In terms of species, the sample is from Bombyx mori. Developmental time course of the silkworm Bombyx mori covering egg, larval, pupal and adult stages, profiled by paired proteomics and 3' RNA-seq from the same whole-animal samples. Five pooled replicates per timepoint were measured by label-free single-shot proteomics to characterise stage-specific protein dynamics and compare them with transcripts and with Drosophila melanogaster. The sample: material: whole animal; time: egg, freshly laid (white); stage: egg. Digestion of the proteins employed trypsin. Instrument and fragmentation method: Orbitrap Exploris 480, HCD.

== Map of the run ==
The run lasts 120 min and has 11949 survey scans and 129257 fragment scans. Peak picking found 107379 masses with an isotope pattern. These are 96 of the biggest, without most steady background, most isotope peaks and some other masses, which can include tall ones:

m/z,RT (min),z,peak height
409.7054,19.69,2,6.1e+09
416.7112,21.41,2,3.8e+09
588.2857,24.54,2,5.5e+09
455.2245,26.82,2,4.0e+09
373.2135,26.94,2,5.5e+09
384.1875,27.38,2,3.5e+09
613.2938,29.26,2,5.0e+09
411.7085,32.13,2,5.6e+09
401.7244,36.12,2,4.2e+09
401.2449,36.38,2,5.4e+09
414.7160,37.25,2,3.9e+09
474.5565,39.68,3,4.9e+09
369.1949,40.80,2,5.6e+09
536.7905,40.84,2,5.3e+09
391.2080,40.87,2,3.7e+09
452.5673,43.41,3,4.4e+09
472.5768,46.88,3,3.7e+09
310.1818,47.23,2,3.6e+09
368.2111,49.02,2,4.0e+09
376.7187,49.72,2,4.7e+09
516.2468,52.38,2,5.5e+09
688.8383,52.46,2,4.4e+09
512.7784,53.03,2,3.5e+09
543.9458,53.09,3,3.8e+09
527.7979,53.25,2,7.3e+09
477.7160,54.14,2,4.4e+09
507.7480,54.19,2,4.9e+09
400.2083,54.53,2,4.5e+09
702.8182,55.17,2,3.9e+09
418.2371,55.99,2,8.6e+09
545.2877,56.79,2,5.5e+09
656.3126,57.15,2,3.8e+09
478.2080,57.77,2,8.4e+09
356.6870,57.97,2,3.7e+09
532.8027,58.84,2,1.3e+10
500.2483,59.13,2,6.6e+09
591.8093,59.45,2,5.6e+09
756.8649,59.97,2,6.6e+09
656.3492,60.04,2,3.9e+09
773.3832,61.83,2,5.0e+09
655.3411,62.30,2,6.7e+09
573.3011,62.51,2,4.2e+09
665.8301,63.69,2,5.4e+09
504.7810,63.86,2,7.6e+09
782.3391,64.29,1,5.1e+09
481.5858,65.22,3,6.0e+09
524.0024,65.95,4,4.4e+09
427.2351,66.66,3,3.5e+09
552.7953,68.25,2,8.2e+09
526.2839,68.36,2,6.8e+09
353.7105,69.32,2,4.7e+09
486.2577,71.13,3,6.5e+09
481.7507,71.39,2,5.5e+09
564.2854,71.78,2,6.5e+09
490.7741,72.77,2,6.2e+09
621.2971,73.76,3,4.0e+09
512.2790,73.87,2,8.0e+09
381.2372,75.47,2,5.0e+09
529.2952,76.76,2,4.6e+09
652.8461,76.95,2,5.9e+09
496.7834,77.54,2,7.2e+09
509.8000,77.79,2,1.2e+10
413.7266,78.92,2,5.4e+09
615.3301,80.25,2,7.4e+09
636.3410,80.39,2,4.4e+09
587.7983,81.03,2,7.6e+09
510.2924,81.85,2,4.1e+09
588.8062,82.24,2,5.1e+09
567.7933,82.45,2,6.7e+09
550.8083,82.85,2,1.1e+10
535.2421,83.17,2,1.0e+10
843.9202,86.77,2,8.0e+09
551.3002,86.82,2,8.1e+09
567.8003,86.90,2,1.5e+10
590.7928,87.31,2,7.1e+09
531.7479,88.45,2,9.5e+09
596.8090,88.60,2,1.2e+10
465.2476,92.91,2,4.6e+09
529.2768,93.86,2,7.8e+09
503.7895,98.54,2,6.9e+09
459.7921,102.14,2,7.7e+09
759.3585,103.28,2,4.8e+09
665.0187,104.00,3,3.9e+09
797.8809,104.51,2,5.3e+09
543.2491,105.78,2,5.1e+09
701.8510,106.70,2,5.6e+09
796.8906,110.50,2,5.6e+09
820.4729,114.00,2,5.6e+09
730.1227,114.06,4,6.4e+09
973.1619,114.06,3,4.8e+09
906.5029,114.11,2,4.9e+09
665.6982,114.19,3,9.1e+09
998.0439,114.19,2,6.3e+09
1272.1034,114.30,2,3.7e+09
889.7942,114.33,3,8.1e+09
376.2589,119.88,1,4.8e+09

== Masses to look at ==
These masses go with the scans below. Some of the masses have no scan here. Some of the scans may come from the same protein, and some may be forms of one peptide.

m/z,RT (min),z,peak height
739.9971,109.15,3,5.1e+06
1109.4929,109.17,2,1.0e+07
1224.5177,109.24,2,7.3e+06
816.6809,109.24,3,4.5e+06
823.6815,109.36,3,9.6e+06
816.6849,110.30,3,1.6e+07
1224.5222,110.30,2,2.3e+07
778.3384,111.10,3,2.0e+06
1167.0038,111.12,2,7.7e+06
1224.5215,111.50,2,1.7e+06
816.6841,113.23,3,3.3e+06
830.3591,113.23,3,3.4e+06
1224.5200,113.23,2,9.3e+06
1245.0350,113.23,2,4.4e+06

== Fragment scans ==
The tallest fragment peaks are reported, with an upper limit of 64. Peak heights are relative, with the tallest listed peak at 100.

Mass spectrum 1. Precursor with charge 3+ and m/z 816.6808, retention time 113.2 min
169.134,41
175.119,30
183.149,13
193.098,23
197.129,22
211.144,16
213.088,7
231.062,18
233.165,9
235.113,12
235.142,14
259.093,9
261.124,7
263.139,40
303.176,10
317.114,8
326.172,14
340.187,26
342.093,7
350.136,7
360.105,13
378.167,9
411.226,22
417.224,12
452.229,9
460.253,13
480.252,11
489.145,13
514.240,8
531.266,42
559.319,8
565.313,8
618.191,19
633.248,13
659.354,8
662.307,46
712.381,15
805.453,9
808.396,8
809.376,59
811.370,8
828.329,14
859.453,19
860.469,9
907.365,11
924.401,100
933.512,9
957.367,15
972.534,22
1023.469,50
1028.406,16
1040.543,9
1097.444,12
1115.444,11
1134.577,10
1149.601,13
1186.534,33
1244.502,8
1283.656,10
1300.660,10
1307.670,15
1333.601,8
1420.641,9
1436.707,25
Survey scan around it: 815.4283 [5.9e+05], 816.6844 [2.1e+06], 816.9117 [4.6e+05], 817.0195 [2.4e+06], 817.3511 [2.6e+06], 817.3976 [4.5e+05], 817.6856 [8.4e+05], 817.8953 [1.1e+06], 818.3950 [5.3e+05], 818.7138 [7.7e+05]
Peptide call: N[+0.9840]DEEEPLEASFYVDFMNNQR, firm
From: Vitellogenin (VG, Q27309)
Fragment ions:
ion	m/z
y1	175.12
y2	303.18
y3	417.22
y4	531.27
y5	662.31
y6	809.38
y7	924.40
y8	1023.47
y9	1186.53
y10	1333.60
y11	1420.64
b2	231.06
b3	360.11
b4	489.15
b5	618.19
b7	828.33
b8	957.37
b9	1028.41
b10	1115.44
y4-NH3	514.24
y7-NH3	907.37
b3-H2O	342.09
b11-H2O	1244.50
internal-PL-CO	183.15
internal-PL	211.14
internal-EE	259.09
internal-YV	263.14
internal-EPL	340.19
internal-YVD	378.17
internal-PLEA	411.23

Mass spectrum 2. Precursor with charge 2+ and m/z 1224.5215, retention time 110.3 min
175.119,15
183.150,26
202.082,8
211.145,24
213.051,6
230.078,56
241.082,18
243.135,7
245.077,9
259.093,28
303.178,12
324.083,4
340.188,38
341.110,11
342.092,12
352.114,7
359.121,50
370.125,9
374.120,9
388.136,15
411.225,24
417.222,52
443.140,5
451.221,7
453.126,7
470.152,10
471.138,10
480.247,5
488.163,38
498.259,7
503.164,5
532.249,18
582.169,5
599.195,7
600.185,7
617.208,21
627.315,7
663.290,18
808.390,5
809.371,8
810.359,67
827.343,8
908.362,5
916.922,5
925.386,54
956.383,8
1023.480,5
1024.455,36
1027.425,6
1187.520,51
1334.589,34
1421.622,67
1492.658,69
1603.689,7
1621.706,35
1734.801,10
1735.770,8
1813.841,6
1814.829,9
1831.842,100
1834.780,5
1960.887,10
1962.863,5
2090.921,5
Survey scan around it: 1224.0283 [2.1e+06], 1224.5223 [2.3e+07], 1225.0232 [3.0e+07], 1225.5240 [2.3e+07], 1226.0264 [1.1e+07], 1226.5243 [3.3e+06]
Same neutral mass as scan 1, at another charge, but 3 min earlier. A modification may sit on another residue here, which would move the fragments between the two sites. Shared peaks include scan 1's y1, y2 and y3.
Peptide call: NDEEEPLEASFYVDFMN[+0.9840]NQR, firm
From: Vitellogenin (VG, Q27309)
Fragment ions:
ion	m/z
y1	175.12
y2	303.18
y3	417.22
y4	532.25
y5	663.29
y6	810.36
y7	925.39
y8	1024.46
y9	1187.52
y10	1334.59
y11	1421.62
y12	1492.66
y13	1621.71
y15	1831.84
y16	1960.89
b2	230.08
b3	359.12
b4	488.16
b5	617.21
b7	827.34
b8	956.38
b9	1027.43
y7-NH3	908.36
y13-H2O	1603.69
y15-H2O	1813.84
b2-NH3	213.05
b3-H2O	341.11
b3-NH3	342.09
b4-H2O	470.15
b4-NH3	471.14
b5-H2O	599.20
b5-NH3	600.19
a2	202.08
internal-PL-CO	183.15
internal-PL	211.15
internal-EE-H2O	241.08
internal-LE	243.14
internal-DE	245.08
internal-EE	259.09
internal-EPL	340.19
internal-EEE-H2O	370.13
internal-DEE	374.12
internal-EEE	388.14
internal-PLEA	411.23
internal-PLEAS	498.26
internal-DEEE	503.16

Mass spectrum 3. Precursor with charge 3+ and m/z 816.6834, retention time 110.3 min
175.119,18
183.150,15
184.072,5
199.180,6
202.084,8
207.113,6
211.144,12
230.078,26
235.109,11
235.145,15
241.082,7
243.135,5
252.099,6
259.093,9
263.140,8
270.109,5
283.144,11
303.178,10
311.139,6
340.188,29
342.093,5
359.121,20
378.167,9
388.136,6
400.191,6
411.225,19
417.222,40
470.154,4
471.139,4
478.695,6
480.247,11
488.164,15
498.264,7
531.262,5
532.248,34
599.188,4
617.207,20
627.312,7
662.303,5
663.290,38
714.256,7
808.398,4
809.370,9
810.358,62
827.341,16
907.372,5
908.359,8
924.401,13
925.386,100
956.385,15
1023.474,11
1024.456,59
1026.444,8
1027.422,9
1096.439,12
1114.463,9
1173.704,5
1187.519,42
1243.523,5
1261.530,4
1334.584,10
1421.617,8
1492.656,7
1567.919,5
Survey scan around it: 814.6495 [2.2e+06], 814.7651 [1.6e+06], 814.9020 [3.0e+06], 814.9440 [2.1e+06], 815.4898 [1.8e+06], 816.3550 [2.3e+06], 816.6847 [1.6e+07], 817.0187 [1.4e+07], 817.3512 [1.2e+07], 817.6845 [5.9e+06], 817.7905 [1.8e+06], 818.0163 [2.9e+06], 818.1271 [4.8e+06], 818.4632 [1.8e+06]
The same neutral mass as scan 2, at another charge and at about the same time. Recurring here: scan 2's y5, y6, y7, y8, y9, y10, y11 and y12.
Peptide call: NDEEEPLEASFYVDFMN[+0.9840]NQR, firm
From: Vitellogenin (VG, Q27309)
Fragment ions:
ion	m/z
y1	175.12
y2	303.18
y3	417.22
y4	532.25
y5	663.29
y6	810.36
y7	925.39
y8	1024.46
y9	1187.52
y10	1334.58
y11	1421.62
y12	1492.66
b2	230.08
b3	359.12
b4	488.16
b5	617.21
b6	714.26
b7	827.34
b8	956.39
b9	1027.42
b10	1114.46
b11	1261.53
y3-NH3	400.19
y7-H2O	907.37
y7-NH3	908.36
b3-NH3	342.09
b4-H2O	470.15
b4-NH3	471.14
b10-H2O	1096.44
b11-H2O	1243.52
a2	202.08
internal-PL-CO	183.15
internal-SF-CO	207.11
internal-PL	211.14
internal-SF	235.11
internal-YV-CO	235.15
internal-EE-H2O	241.08
internal-LE	243.14
internal-EE	259.09
internal-YV	263.14
internal-FY-CO	283.14
internal-FY	311.14
internal-EPL	340.19
internal-YVD	378.17
internal-EEE	388.14
internal-PLEA	411.23

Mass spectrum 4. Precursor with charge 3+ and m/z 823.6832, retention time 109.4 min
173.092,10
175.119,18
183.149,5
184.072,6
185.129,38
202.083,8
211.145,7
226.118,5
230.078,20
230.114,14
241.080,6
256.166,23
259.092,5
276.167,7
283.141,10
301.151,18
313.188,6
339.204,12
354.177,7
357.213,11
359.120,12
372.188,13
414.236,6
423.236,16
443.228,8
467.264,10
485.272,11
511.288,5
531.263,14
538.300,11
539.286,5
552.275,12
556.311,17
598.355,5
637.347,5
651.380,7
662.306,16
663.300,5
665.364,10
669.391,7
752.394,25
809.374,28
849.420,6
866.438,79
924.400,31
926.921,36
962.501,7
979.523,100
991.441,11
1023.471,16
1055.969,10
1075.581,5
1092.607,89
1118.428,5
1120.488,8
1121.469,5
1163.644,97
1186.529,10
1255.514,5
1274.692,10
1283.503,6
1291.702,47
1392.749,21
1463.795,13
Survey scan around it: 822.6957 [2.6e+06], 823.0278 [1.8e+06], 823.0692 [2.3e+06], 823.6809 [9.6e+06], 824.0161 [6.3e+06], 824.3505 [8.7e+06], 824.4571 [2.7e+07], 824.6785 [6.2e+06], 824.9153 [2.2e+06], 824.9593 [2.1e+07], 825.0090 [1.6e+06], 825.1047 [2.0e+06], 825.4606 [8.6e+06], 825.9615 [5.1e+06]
Relative to scan 2, this peptide measures about 21.00 Da heavier. Recurring here: scan 2's b2, b3 and y1.
Peptide call: NDEEEPLEASFYVDFMNNQR with a sodium ion in place of a proton (+21.982 Da) (unlocalised), good
From: Vitellogenin (VG, Q27309)
Fragment ions:
ion	m/z
y1	175.12
y4	531.26
y5	662.31
y6	809.37
y7	924.40
y8	1023.47
y9	1186.53
y15^2	926.92
y16^2	991.44
y17^2	1055.97
y18^2	1120.49
b2	230.08
b3	359.12
b11	1283.50
b10-H2O	1118.43
a2	202.08
a11	1255.51

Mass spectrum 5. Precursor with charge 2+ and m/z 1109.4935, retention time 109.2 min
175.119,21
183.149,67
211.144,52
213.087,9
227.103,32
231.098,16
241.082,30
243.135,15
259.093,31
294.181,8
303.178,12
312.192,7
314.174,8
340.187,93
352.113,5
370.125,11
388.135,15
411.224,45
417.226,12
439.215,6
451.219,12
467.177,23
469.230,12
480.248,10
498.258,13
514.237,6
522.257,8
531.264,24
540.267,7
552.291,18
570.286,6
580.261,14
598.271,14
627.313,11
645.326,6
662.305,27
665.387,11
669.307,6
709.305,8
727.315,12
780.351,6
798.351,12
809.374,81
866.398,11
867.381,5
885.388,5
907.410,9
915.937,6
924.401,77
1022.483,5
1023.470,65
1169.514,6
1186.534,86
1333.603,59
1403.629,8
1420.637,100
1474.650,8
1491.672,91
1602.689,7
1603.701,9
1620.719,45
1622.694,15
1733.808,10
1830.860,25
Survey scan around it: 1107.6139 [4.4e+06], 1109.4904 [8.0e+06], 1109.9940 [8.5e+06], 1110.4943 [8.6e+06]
Compared with scan 1, this peptide measures about 230.05 Da lighter. Recurring here: that scan's y4, y5, y6, y7, y8, y9, y10 and y11. Moved by the same mass: that scan's b4 to 259.09 (b2 here), b5 to 388.14 (b3 here), b7 to 598.27 (b5 here), b8 to 727.32 (b6 here), b9 to 798.35 (b7 here).
Peptide call: EEEPLEASFYVDFMNNQR, firm
From: Vitellogenin (VG, Q27309)
Fragment ions:
ion	m/z
y1	175.12
y2	303.18
y3	417.23
y4	531.26
y5	662.31
y6	809.37
y7	924.40
y8	1023.47
y9	1186.53
y10	1333.60
y11	1420.64
y12	1491.67
y13	1620.72
y14	1733.81
y15	1830.86
y15^2	915.94
b2	259.09
b3	388.14
b5	598.27
b6	727.32
b7	798.35
b8	885.39
y4-NH3	514.24
y9-NH3	1169.51
y12-NH3	1474.65
y13-H2O	1602.69
y13-NH3	1603.70
y15-NH3^2	907.41
b2-H2O	241.08
b3-H2O	370.13
b4-H2O	467.18
b5-H2O	580.26
b6-H2O	709.31
b8-H2O	867.38
a2	231.10
internal-PL-CO	183.15
internal-PL	211.14
internal-EP	227.10
internal-LE	243.14
internal-LEA	314.17
internal-EPL	340.19
internal-PLEA	411.22
internal-EEPL	469.23
internal-PLEAS	498.26
internal-PLEASF	645.33

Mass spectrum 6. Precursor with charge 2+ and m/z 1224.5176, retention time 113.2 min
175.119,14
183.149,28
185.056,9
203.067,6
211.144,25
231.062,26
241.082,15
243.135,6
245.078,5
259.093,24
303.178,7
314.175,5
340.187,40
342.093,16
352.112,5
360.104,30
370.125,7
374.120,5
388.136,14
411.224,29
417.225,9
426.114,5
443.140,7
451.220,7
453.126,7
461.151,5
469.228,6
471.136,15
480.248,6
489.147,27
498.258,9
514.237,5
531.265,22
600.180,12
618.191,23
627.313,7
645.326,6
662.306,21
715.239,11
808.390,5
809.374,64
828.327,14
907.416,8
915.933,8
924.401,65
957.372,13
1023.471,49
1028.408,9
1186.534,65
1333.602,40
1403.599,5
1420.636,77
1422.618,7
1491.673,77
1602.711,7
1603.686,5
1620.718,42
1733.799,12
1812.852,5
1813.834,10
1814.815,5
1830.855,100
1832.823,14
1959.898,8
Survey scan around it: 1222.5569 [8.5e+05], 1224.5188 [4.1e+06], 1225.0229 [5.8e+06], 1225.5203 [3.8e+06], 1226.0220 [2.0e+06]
The same neutral mass as scan 1, in a different charge state and at about the same time. Recurring here: scan 1's y4, y5, y6, y7, y8, y9, y10 and y11.
Peptide call: N[+0.9840]DEEEPLEASFYVDFMNNQR, firm
From: Vitellogenin (VG, Q27309)
Fragment ions:
ion	m/z
y1	175.12
y2	303.18
y3	417.23
y4	531.27
y5	662.31
y6	809.37
y7	924.40
y8	1023.47
y9	1186.53
y10	1333.60
y11	1420.64
y12	1491.67
y13	1620.72
y14	1733.80
y15	1830.86
y15^2	915.93
y16	1959.90
b2	231.06
b3	360.10
b4	489.15
b5	618.19
b6	715.24
b7	828.33
b8	957.37
b9	1028.41
y4-NH3	514.24
y11-NH3	1403.60
y13-H2O	1602.71
y13-NH3	1603.69
y15-H2O	1812.85
y15-NH3	1813.83
y15-NH3^2	907.42
b3-H2O	342.09
b4-H2O	471.14
b5-H2O	600.18
a2	203.07
a4	461.15
internal-PL-CO	183.15
internal-PL	211.14
internal-EE-H2O	241.08
internal-LE	243.14
internal-DE	245.08
internal-EE	259.09
internal-EPL	340.19
internal-EEE-H2O	370.13
internal-DEE	374.12
internal-EEE	388.14
internal-PLEA	411.22
internal-EEPL	469.23
internal-PLEAS	498.26
internal-PLEASF	645.33

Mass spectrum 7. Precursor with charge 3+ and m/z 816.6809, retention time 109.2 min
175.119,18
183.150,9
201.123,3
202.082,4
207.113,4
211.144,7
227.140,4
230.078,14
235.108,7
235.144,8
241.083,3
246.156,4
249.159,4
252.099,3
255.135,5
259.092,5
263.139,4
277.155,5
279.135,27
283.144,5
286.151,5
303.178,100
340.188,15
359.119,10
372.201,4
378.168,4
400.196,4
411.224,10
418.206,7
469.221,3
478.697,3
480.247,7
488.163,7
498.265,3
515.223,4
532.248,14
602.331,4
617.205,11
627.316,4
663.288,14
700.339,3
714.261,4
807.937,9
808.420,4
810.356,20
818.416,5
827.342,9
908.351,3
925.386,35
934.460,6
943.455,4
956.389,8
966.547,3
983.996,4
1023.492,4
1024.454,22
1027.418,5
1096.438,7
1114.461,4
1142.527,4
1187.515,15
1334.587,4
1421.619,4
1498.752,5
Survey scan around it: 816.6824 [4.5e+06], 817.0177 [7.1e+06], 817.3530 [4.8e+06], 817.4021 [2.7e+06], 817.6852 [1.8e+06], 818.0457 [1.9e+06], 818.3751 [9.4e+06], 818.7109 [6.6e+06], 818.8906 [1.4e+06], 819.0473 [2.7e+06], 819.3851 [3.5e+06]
The same precursor as scan 3. A modification may sit on another residue here, which would move the fragments between the two sites. Shared peaks include scan 3's y4, y5, y6, y7, y8, y9, y10 and y11.
Peptide call: NDEEEPLEASFYVDFMNN[+0.9840]QR, firm
From: Vitellogenin (VG, Q27309)
Fragment ions:
ion	m/z
y1	175.12
y2	303.18
y3	418.21
y4	532.25
y5	663.29
y6	810.36
y7	925.39
y8	1024.45
y9	1187.52
y10	1334.59
y11	1421.62
b2	230.08
b3	359.12
b4	488.16
b5	617.21
b6	714.26
b7	827.34
b8	956.39
b9	1027.42
b10	1114.46
y2-NH3	286.15
y3-H2O	400.20
y4-NH3	515.22
y7-NH3	908.35
b10-H2O	1096.44
a2	202.08
internal-PL-CO	183.15
internal-SF-CO	207.11
internal-PL	211.14
internal-SF	235.11
internal-YV-CO	235.14
internal-EE-H2O	241.08
internal-EE	259.09
internal-YV	263.14
internal-EPL	340.19
internal-YVD	378.17
internal-PLEA	411.22

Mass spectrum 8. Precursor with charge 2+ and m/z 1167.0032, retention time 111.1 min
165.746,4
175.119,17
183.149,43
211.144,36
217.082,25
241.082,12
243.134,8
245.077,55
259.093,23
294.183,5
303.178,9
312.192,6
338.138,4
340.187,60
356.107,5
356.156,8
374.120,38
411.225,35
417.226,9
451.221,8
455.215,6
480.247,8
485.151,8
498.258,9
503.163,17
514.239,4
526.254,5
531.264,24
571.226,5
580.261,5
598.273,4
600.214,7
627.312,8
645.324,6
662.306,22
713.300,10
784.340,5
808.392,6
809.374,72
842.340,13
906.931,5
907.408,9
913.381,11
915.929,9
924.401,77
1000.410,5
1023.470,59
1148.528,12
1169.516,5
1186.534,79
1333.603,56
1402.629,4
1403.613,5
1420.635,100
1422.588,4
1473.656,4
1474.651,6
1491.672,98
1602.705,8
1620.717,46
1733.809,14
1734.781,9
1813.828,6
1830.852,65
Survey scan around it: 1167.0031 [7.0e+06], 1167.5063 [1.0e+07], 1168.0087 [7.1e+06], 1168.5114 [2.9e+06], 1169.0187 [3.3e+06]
Relative to scan 5, this peptide measures about 115.02 Da heavier. The peaks in common include that scan's y9, y10, y11, y12, y13, y14, y15 and y15^2. Moved by the same mass: that scan's b2 to 374.12 (b3 here), b3 to 503.16 (b4 here), b5 to 713.30 (b6 here), b6 to 842.34 (b7 here), b7 to 913.38 (b8 here).
Peptide call: DEEEPLEASFYVDFMNNQR, firm
From: Vitellogenin (VG, Q27309)
Fragment ions:
ion	m/z
y1	175.12
y2	303.18
y4	531.26
y5	662.31
y6	809.37
y7	924.40
y8	1023.47
y9	1186.53
y10	1333.60
y11	1420.64
y12	1491.67
y13	1620.72
y14	1733.81
y15	1830.85
y15^2	915.93
b2	245.08
b3	374.12
b4	503.16
b5	600.21
b6	713.30
b7	842.34
b8	913.38
b9	1000.41
y4-NH3	514.24
y9-NH3	1169.52
y11-H2O	1402.63
y11-NH3	1403.61
y12-H2O	1473.66
y12-NH3	1474.65
y13-H2O	1602.71
y15-NH3	1813.83
y15-H2O^2	906.93
y15-NH3^2	907.41
b3-H2O	356.11
b4-H2O	485.15
a2	217.08
internal-PL-CO	183.15
internal-PL	211.14
internal-EE-H2O	241.08
internal-LE	243.13
internal-EE	259.09
internal-EPL	340.19
internal-PLEA	411.23
internal-PLEAS	498.26
internal-PLEASF	645.32

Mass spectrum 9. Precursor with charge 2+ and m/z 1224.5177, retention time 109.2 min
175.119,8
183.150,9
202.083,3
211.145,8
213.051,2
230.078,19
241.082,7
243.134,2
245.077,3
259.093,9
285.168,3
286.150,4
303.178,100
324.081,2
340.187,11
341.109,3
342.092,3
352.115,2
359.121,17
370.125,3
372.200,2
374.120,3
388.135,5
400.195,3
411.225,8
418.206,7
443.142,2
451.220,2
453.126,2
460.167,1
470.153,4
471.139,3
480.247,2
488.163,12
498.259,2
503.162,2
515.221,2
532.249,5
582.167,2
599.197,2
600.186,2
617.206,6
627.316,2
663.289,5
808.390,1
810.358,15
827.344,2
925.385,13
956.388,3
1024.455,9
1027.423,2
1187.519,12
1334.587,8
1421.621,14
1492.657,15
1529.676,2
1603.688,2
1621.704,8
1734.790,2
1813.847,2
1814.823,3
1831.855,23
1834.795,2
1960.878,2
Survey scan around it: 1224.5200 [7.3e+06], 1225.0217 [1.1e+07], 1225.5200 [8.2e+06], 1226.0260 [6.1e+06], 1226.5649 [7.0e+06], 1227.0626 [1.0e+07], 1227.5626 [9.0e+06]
Same neutral mass as scan 7, at another charge and at about the same time. Shared peaks include scan 7's y4, y5, y6, y7, y8, y9, y10 and y11.
Peptide call: NDEEEPLEASFYVDFMNN[+0.9840]QR, firm
From: Vitellogenin (VG, Q27309)
Fragment ions:
ion	m/z
y1	175.12
y2	303.18
y3	418.21
y4	532.25
y5	663.29
y6	810.36
y7	925.39
y8	1024.46
y9	1187.52
y10	1334.59
y11	1421.62
y12	1492.66
y13	1621.70
y14	1734.79
y16	1960.88
b2	230.08
b3	359.12
b4	488.16
b5	617.21
b7	827.34
b8	956.39
b9	1027.42
y2-H2O	285.17
y2-NH3	286.15
y3-H2O	400.20
y4-NH3	515.22
y13-H2O	1603.69
y15-NH3	1814.82
b2-NH3	213.05
b3-H2O	341.11
b3-NH3	342.09
b4-H2O	470.15
b4-NH3	471.14
b5-H2O	599.20
b5-NH3	600.19
a2	202.08
a4	460.17
internal-PL-CO	183.15
internal-PL	211.15
internal-EE-H2O	241.08
internal-LE	243.13
internal-DE	245.08
internal-EE	259.09
internal-EPL	340.19
internal-EEE-H2O	370.13
internal-DEE	374.12
internal-EEE	388.14
internal-PLEA	411.23
internal-PLEAS	498.26
internal-DEEE	503.16

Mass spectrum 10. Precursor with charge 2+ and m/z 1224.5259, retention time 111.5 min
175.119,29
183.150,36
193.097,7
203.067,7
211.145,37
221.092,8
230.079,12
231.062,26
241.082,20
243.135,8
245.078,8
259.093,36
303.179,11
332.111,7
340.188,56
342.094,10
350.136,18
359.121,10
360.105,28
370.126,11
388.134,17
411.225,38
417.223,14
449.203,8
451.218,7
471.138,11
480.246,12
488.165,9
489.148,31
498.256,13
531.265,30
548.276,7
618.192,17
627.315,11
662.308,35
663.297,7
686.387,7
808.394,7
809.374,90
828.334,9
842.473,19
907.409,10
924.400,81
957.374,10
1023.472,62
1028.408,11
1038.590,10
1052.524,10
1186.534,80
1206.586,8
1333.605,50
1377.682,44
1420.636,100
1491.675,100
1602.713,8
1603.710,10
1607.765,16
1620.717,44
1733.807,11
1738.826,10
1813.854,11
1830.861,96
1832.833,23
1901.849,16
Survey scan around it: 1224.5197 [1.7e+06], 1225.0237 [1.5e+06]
The same precursor as scan 2. A modification may sit on another residue here, which would move the fragments between the two sites. The peaks in common include that scan's y1, y2 and y3.
Peptide call: N[+0.9840]DEEEPLEASFYVDFMNNQR, good
From: Vitellogenin (VG, Q27309)
Fragment ions:
ion	m/z
y1	175.12
y2	303.18
y3	417.22
y4	531.27
y5	662.31
y6	809.37
y7	924.40
y8	1023.47
y9	1186.53
y10	1333.61
y11	1420.64
y12	1491.68
y13	1620.72
y14	1733.81
y15	1830.86
b2	231.06
b3	360.11
b4	489.15
b5	618.19
b7	828.33
b8	957.37
b9	1028.41
y13-H2O	1602.71
b3-H2O	342.09
b4-H2O	471.14
a2	203.07
a3	332.11
internal-PL-CO	183.15
internal-PL	211.15
internal-EE-H2O	241.08
internal-LE	243.14
internal-DE	245.08
internal-EE	259.09
internal-EPL	340.19
internal-EEE-H2O	370.13
internal-EEE	388.13
internal-PLEA	411.23
internal-PLEAS	498.26
y13-H2O iso1	1603.71

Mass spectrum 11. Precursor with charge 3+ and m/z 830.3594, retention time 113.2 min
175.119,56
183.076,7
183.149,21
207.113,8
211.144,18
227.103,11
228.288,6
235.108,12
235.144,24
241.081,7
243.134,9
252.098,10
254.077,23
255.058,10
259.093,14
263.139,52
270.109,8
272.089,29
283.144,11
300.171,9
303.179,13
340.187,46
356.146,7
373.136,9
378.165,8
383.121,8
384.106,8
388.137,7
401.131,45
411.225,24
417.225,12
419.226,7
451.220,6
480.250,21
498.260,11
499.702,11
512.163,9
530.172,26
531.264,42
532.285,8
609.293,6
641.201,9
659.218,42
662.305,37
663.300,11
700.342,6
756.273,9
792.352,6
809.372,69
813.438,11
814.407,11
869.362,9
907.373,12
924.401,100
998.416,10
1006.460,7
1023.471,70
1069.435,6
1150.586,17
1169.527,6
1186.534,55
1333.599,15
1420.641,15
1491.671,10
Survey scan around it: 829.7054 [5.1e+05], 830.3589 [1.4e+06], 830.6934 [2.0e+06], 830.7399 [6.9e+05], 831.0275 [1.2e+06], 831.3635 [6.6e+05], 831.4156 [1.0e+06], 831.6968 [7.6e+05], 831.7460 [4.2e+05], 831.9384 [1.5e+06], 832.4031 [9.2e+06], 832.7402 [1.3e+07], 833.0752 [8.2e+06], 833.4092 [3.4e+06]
Compared with scan 4, this peptide measures about 20.03 Da heavier. Shared peaks include scan 4's y1, y4, y5, y6, y7, y8 and y9.
Peptide call: [+42.0106]-NDEEEPLEASFYVDFMNNQR, good
From: Vitellogenin (VG, Q27309)
Fragment ions:
ion	m/z
y1	175.12
y2	303.18
y3	417.23
y4	531.26
y5	662.31
y6	809.37
y7	924.40
y8	1023.47
y9	1186.53
y10	1333.60
y11	1420.64
y12	1491.67
b2	272.09
b3	401.13
b4	530.17
b5	659.22
b6	756.27
b7	869.36
b9	1069.44
y6-NH3	792.35
y7-NH3	907.37
b2-H2O	254.08
b3-H2O	383.12
b3-NH3	384.11
b4-H2O	512.16
b5-H2O	641.20
a3	373.14
internal-PL-CO	183.15
internal-SF-CO	207.11
internal-PL	211.14
internal-EP	227.10
internal-SF	235.11
internal-YV-CO	235.14
internal-EE-H2O	241.08
internal-LE	243.13
internal-EE	259.09
internal-YV	263.14
internal-EPL	340.19
internal-EEP	356.15
internal-YVD	378.17
internal-EEE	388.14
internal-PLEA	411.23
internal-PLEAS	498.26

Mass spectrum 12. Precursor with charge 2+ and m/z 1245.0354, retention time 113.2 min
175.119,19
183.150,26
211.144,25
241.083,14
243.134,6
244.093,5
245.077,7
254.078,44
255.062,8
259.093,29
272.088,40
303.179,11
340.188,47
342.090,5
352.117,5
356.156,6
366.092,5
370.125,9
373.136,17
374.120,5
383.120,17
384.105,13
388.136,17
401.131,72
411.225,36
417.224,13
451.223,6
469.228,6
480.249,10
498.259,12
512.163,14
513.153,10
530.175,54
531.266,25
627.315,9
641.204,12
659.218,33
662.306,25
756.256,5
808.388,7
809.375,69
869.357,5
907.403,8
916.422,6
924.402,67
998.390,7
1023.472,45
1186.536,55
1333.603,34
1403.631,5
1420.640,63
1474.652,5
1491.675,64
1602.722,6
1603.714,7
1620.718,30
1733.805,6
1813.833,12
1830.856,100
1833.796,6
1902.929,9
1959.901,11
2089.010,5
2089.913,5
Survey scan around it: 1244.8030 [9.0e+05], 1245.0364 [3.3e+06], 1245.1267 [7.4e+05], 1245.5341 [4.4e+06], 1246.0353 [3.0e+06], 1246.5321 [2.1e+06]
Same neutral mass as scan 11, in a different charge state and at about the same time. Recurring here: that scan's y5, y6, y7, y8, y9, y10, y11 and y12.
Peptide call: [+42.0106]-NDEEEPLEASFYVDFMNNQR, tentative
From: Vitellogenin (VG, Q27309), if the peptide is right
Fragment ions:
ion	m/z
y1	175.12
y2	303.18
y3	417.22
y4	531.27
y5	662.31
y6	809.38
y7	924.40
y8	1023.47
y9	1186.54
y10	1333.60
y11	1420.64
y12	1491.68
y13	1620.72
y14	1733.81
y15	1830.86
y16	1959.90
b2	272.09
b3	401.13
b4	530.18
b5	659.22
b7	869.36
b8	998.39
y12-NH3	1474.65
y15-NH3	1813.83
b2-H2O	254.08
b2-NH3	255.06
b3-H2O	383.12
b3-NH3	384.11
b4-H2O	512.16
b4-NH3	513.15
b5-H2O	641.20
a2	244.09
a3	373.14
internal-PL-CO	183.15
internal-PL	211.14
internal-EE-H2O	241.08
internal-LE	243.13
internal-DE	245.08
internal-EE	259.09
internal-EPL	340.19
internal-EEE-H2O	370.13
internal-DEE	374.12
internal-EEE	388.14
internal-PLEA	411.23
internal-EEPL	469.23
internal-PLEAS	498.26

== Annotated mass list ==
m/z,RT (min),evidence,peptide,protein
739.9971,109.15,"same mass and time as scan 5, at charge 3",EEEPLEASFYVDFMNNQR,VG
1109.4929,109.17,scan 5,EEEPLEASFYVDFMNNQR,VG
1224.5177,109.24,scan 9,NDEEEPLEASFYVDFMNN[+0.9840]QR,VG
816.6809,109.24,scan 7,NDEEEPLEASFYVDFMNN[+0.9840]QR,VG
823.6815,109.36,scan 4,NDEEEPLEASFYVDFMNNQR + a sodium ion in place of a proton (+21.982 Da) (site open),VG
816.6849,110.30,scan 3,NDEEEPLEASFYVDFMN[+0.9840]NQR,VG
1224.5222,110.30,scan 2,NDEEEPLEASFYVDFMN[+0.9840]NQR,VG
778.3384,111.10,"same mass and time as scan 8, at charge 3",DEEEPLEASFYVDFMNNQR,VG
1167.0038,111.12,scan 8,DEEEPLEASFYVDFMNNQR,VG
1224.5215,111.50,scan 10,N[+0.9840]DEEEPLEASFYVDFMNNQR,VG
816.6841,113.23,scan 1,N[+0.9840]DEEEPLEASFYVDFMNNQR,VG
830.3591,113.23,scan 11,[+42.0106]-NDEEEPLEASFYVDFMNNQR,VG
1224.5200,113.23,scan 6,N[+0.9840]DEEEPLEASFYVDFMNNQR,VG
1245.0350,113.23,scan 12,[+42.0106]-NDEEEPLEASFYVDFMNNQR (uncertain),"VG, if the peptide is right"

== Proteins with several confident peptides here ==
- Scans 1, 2, 3, 4, 5, 6, 7, 8, 9, 10 and 11: 3 peptides of Vitellogenin (VG, Q27309). These scans cover residues 872-891 of its 1782 residues. Scan 12 may belong here too.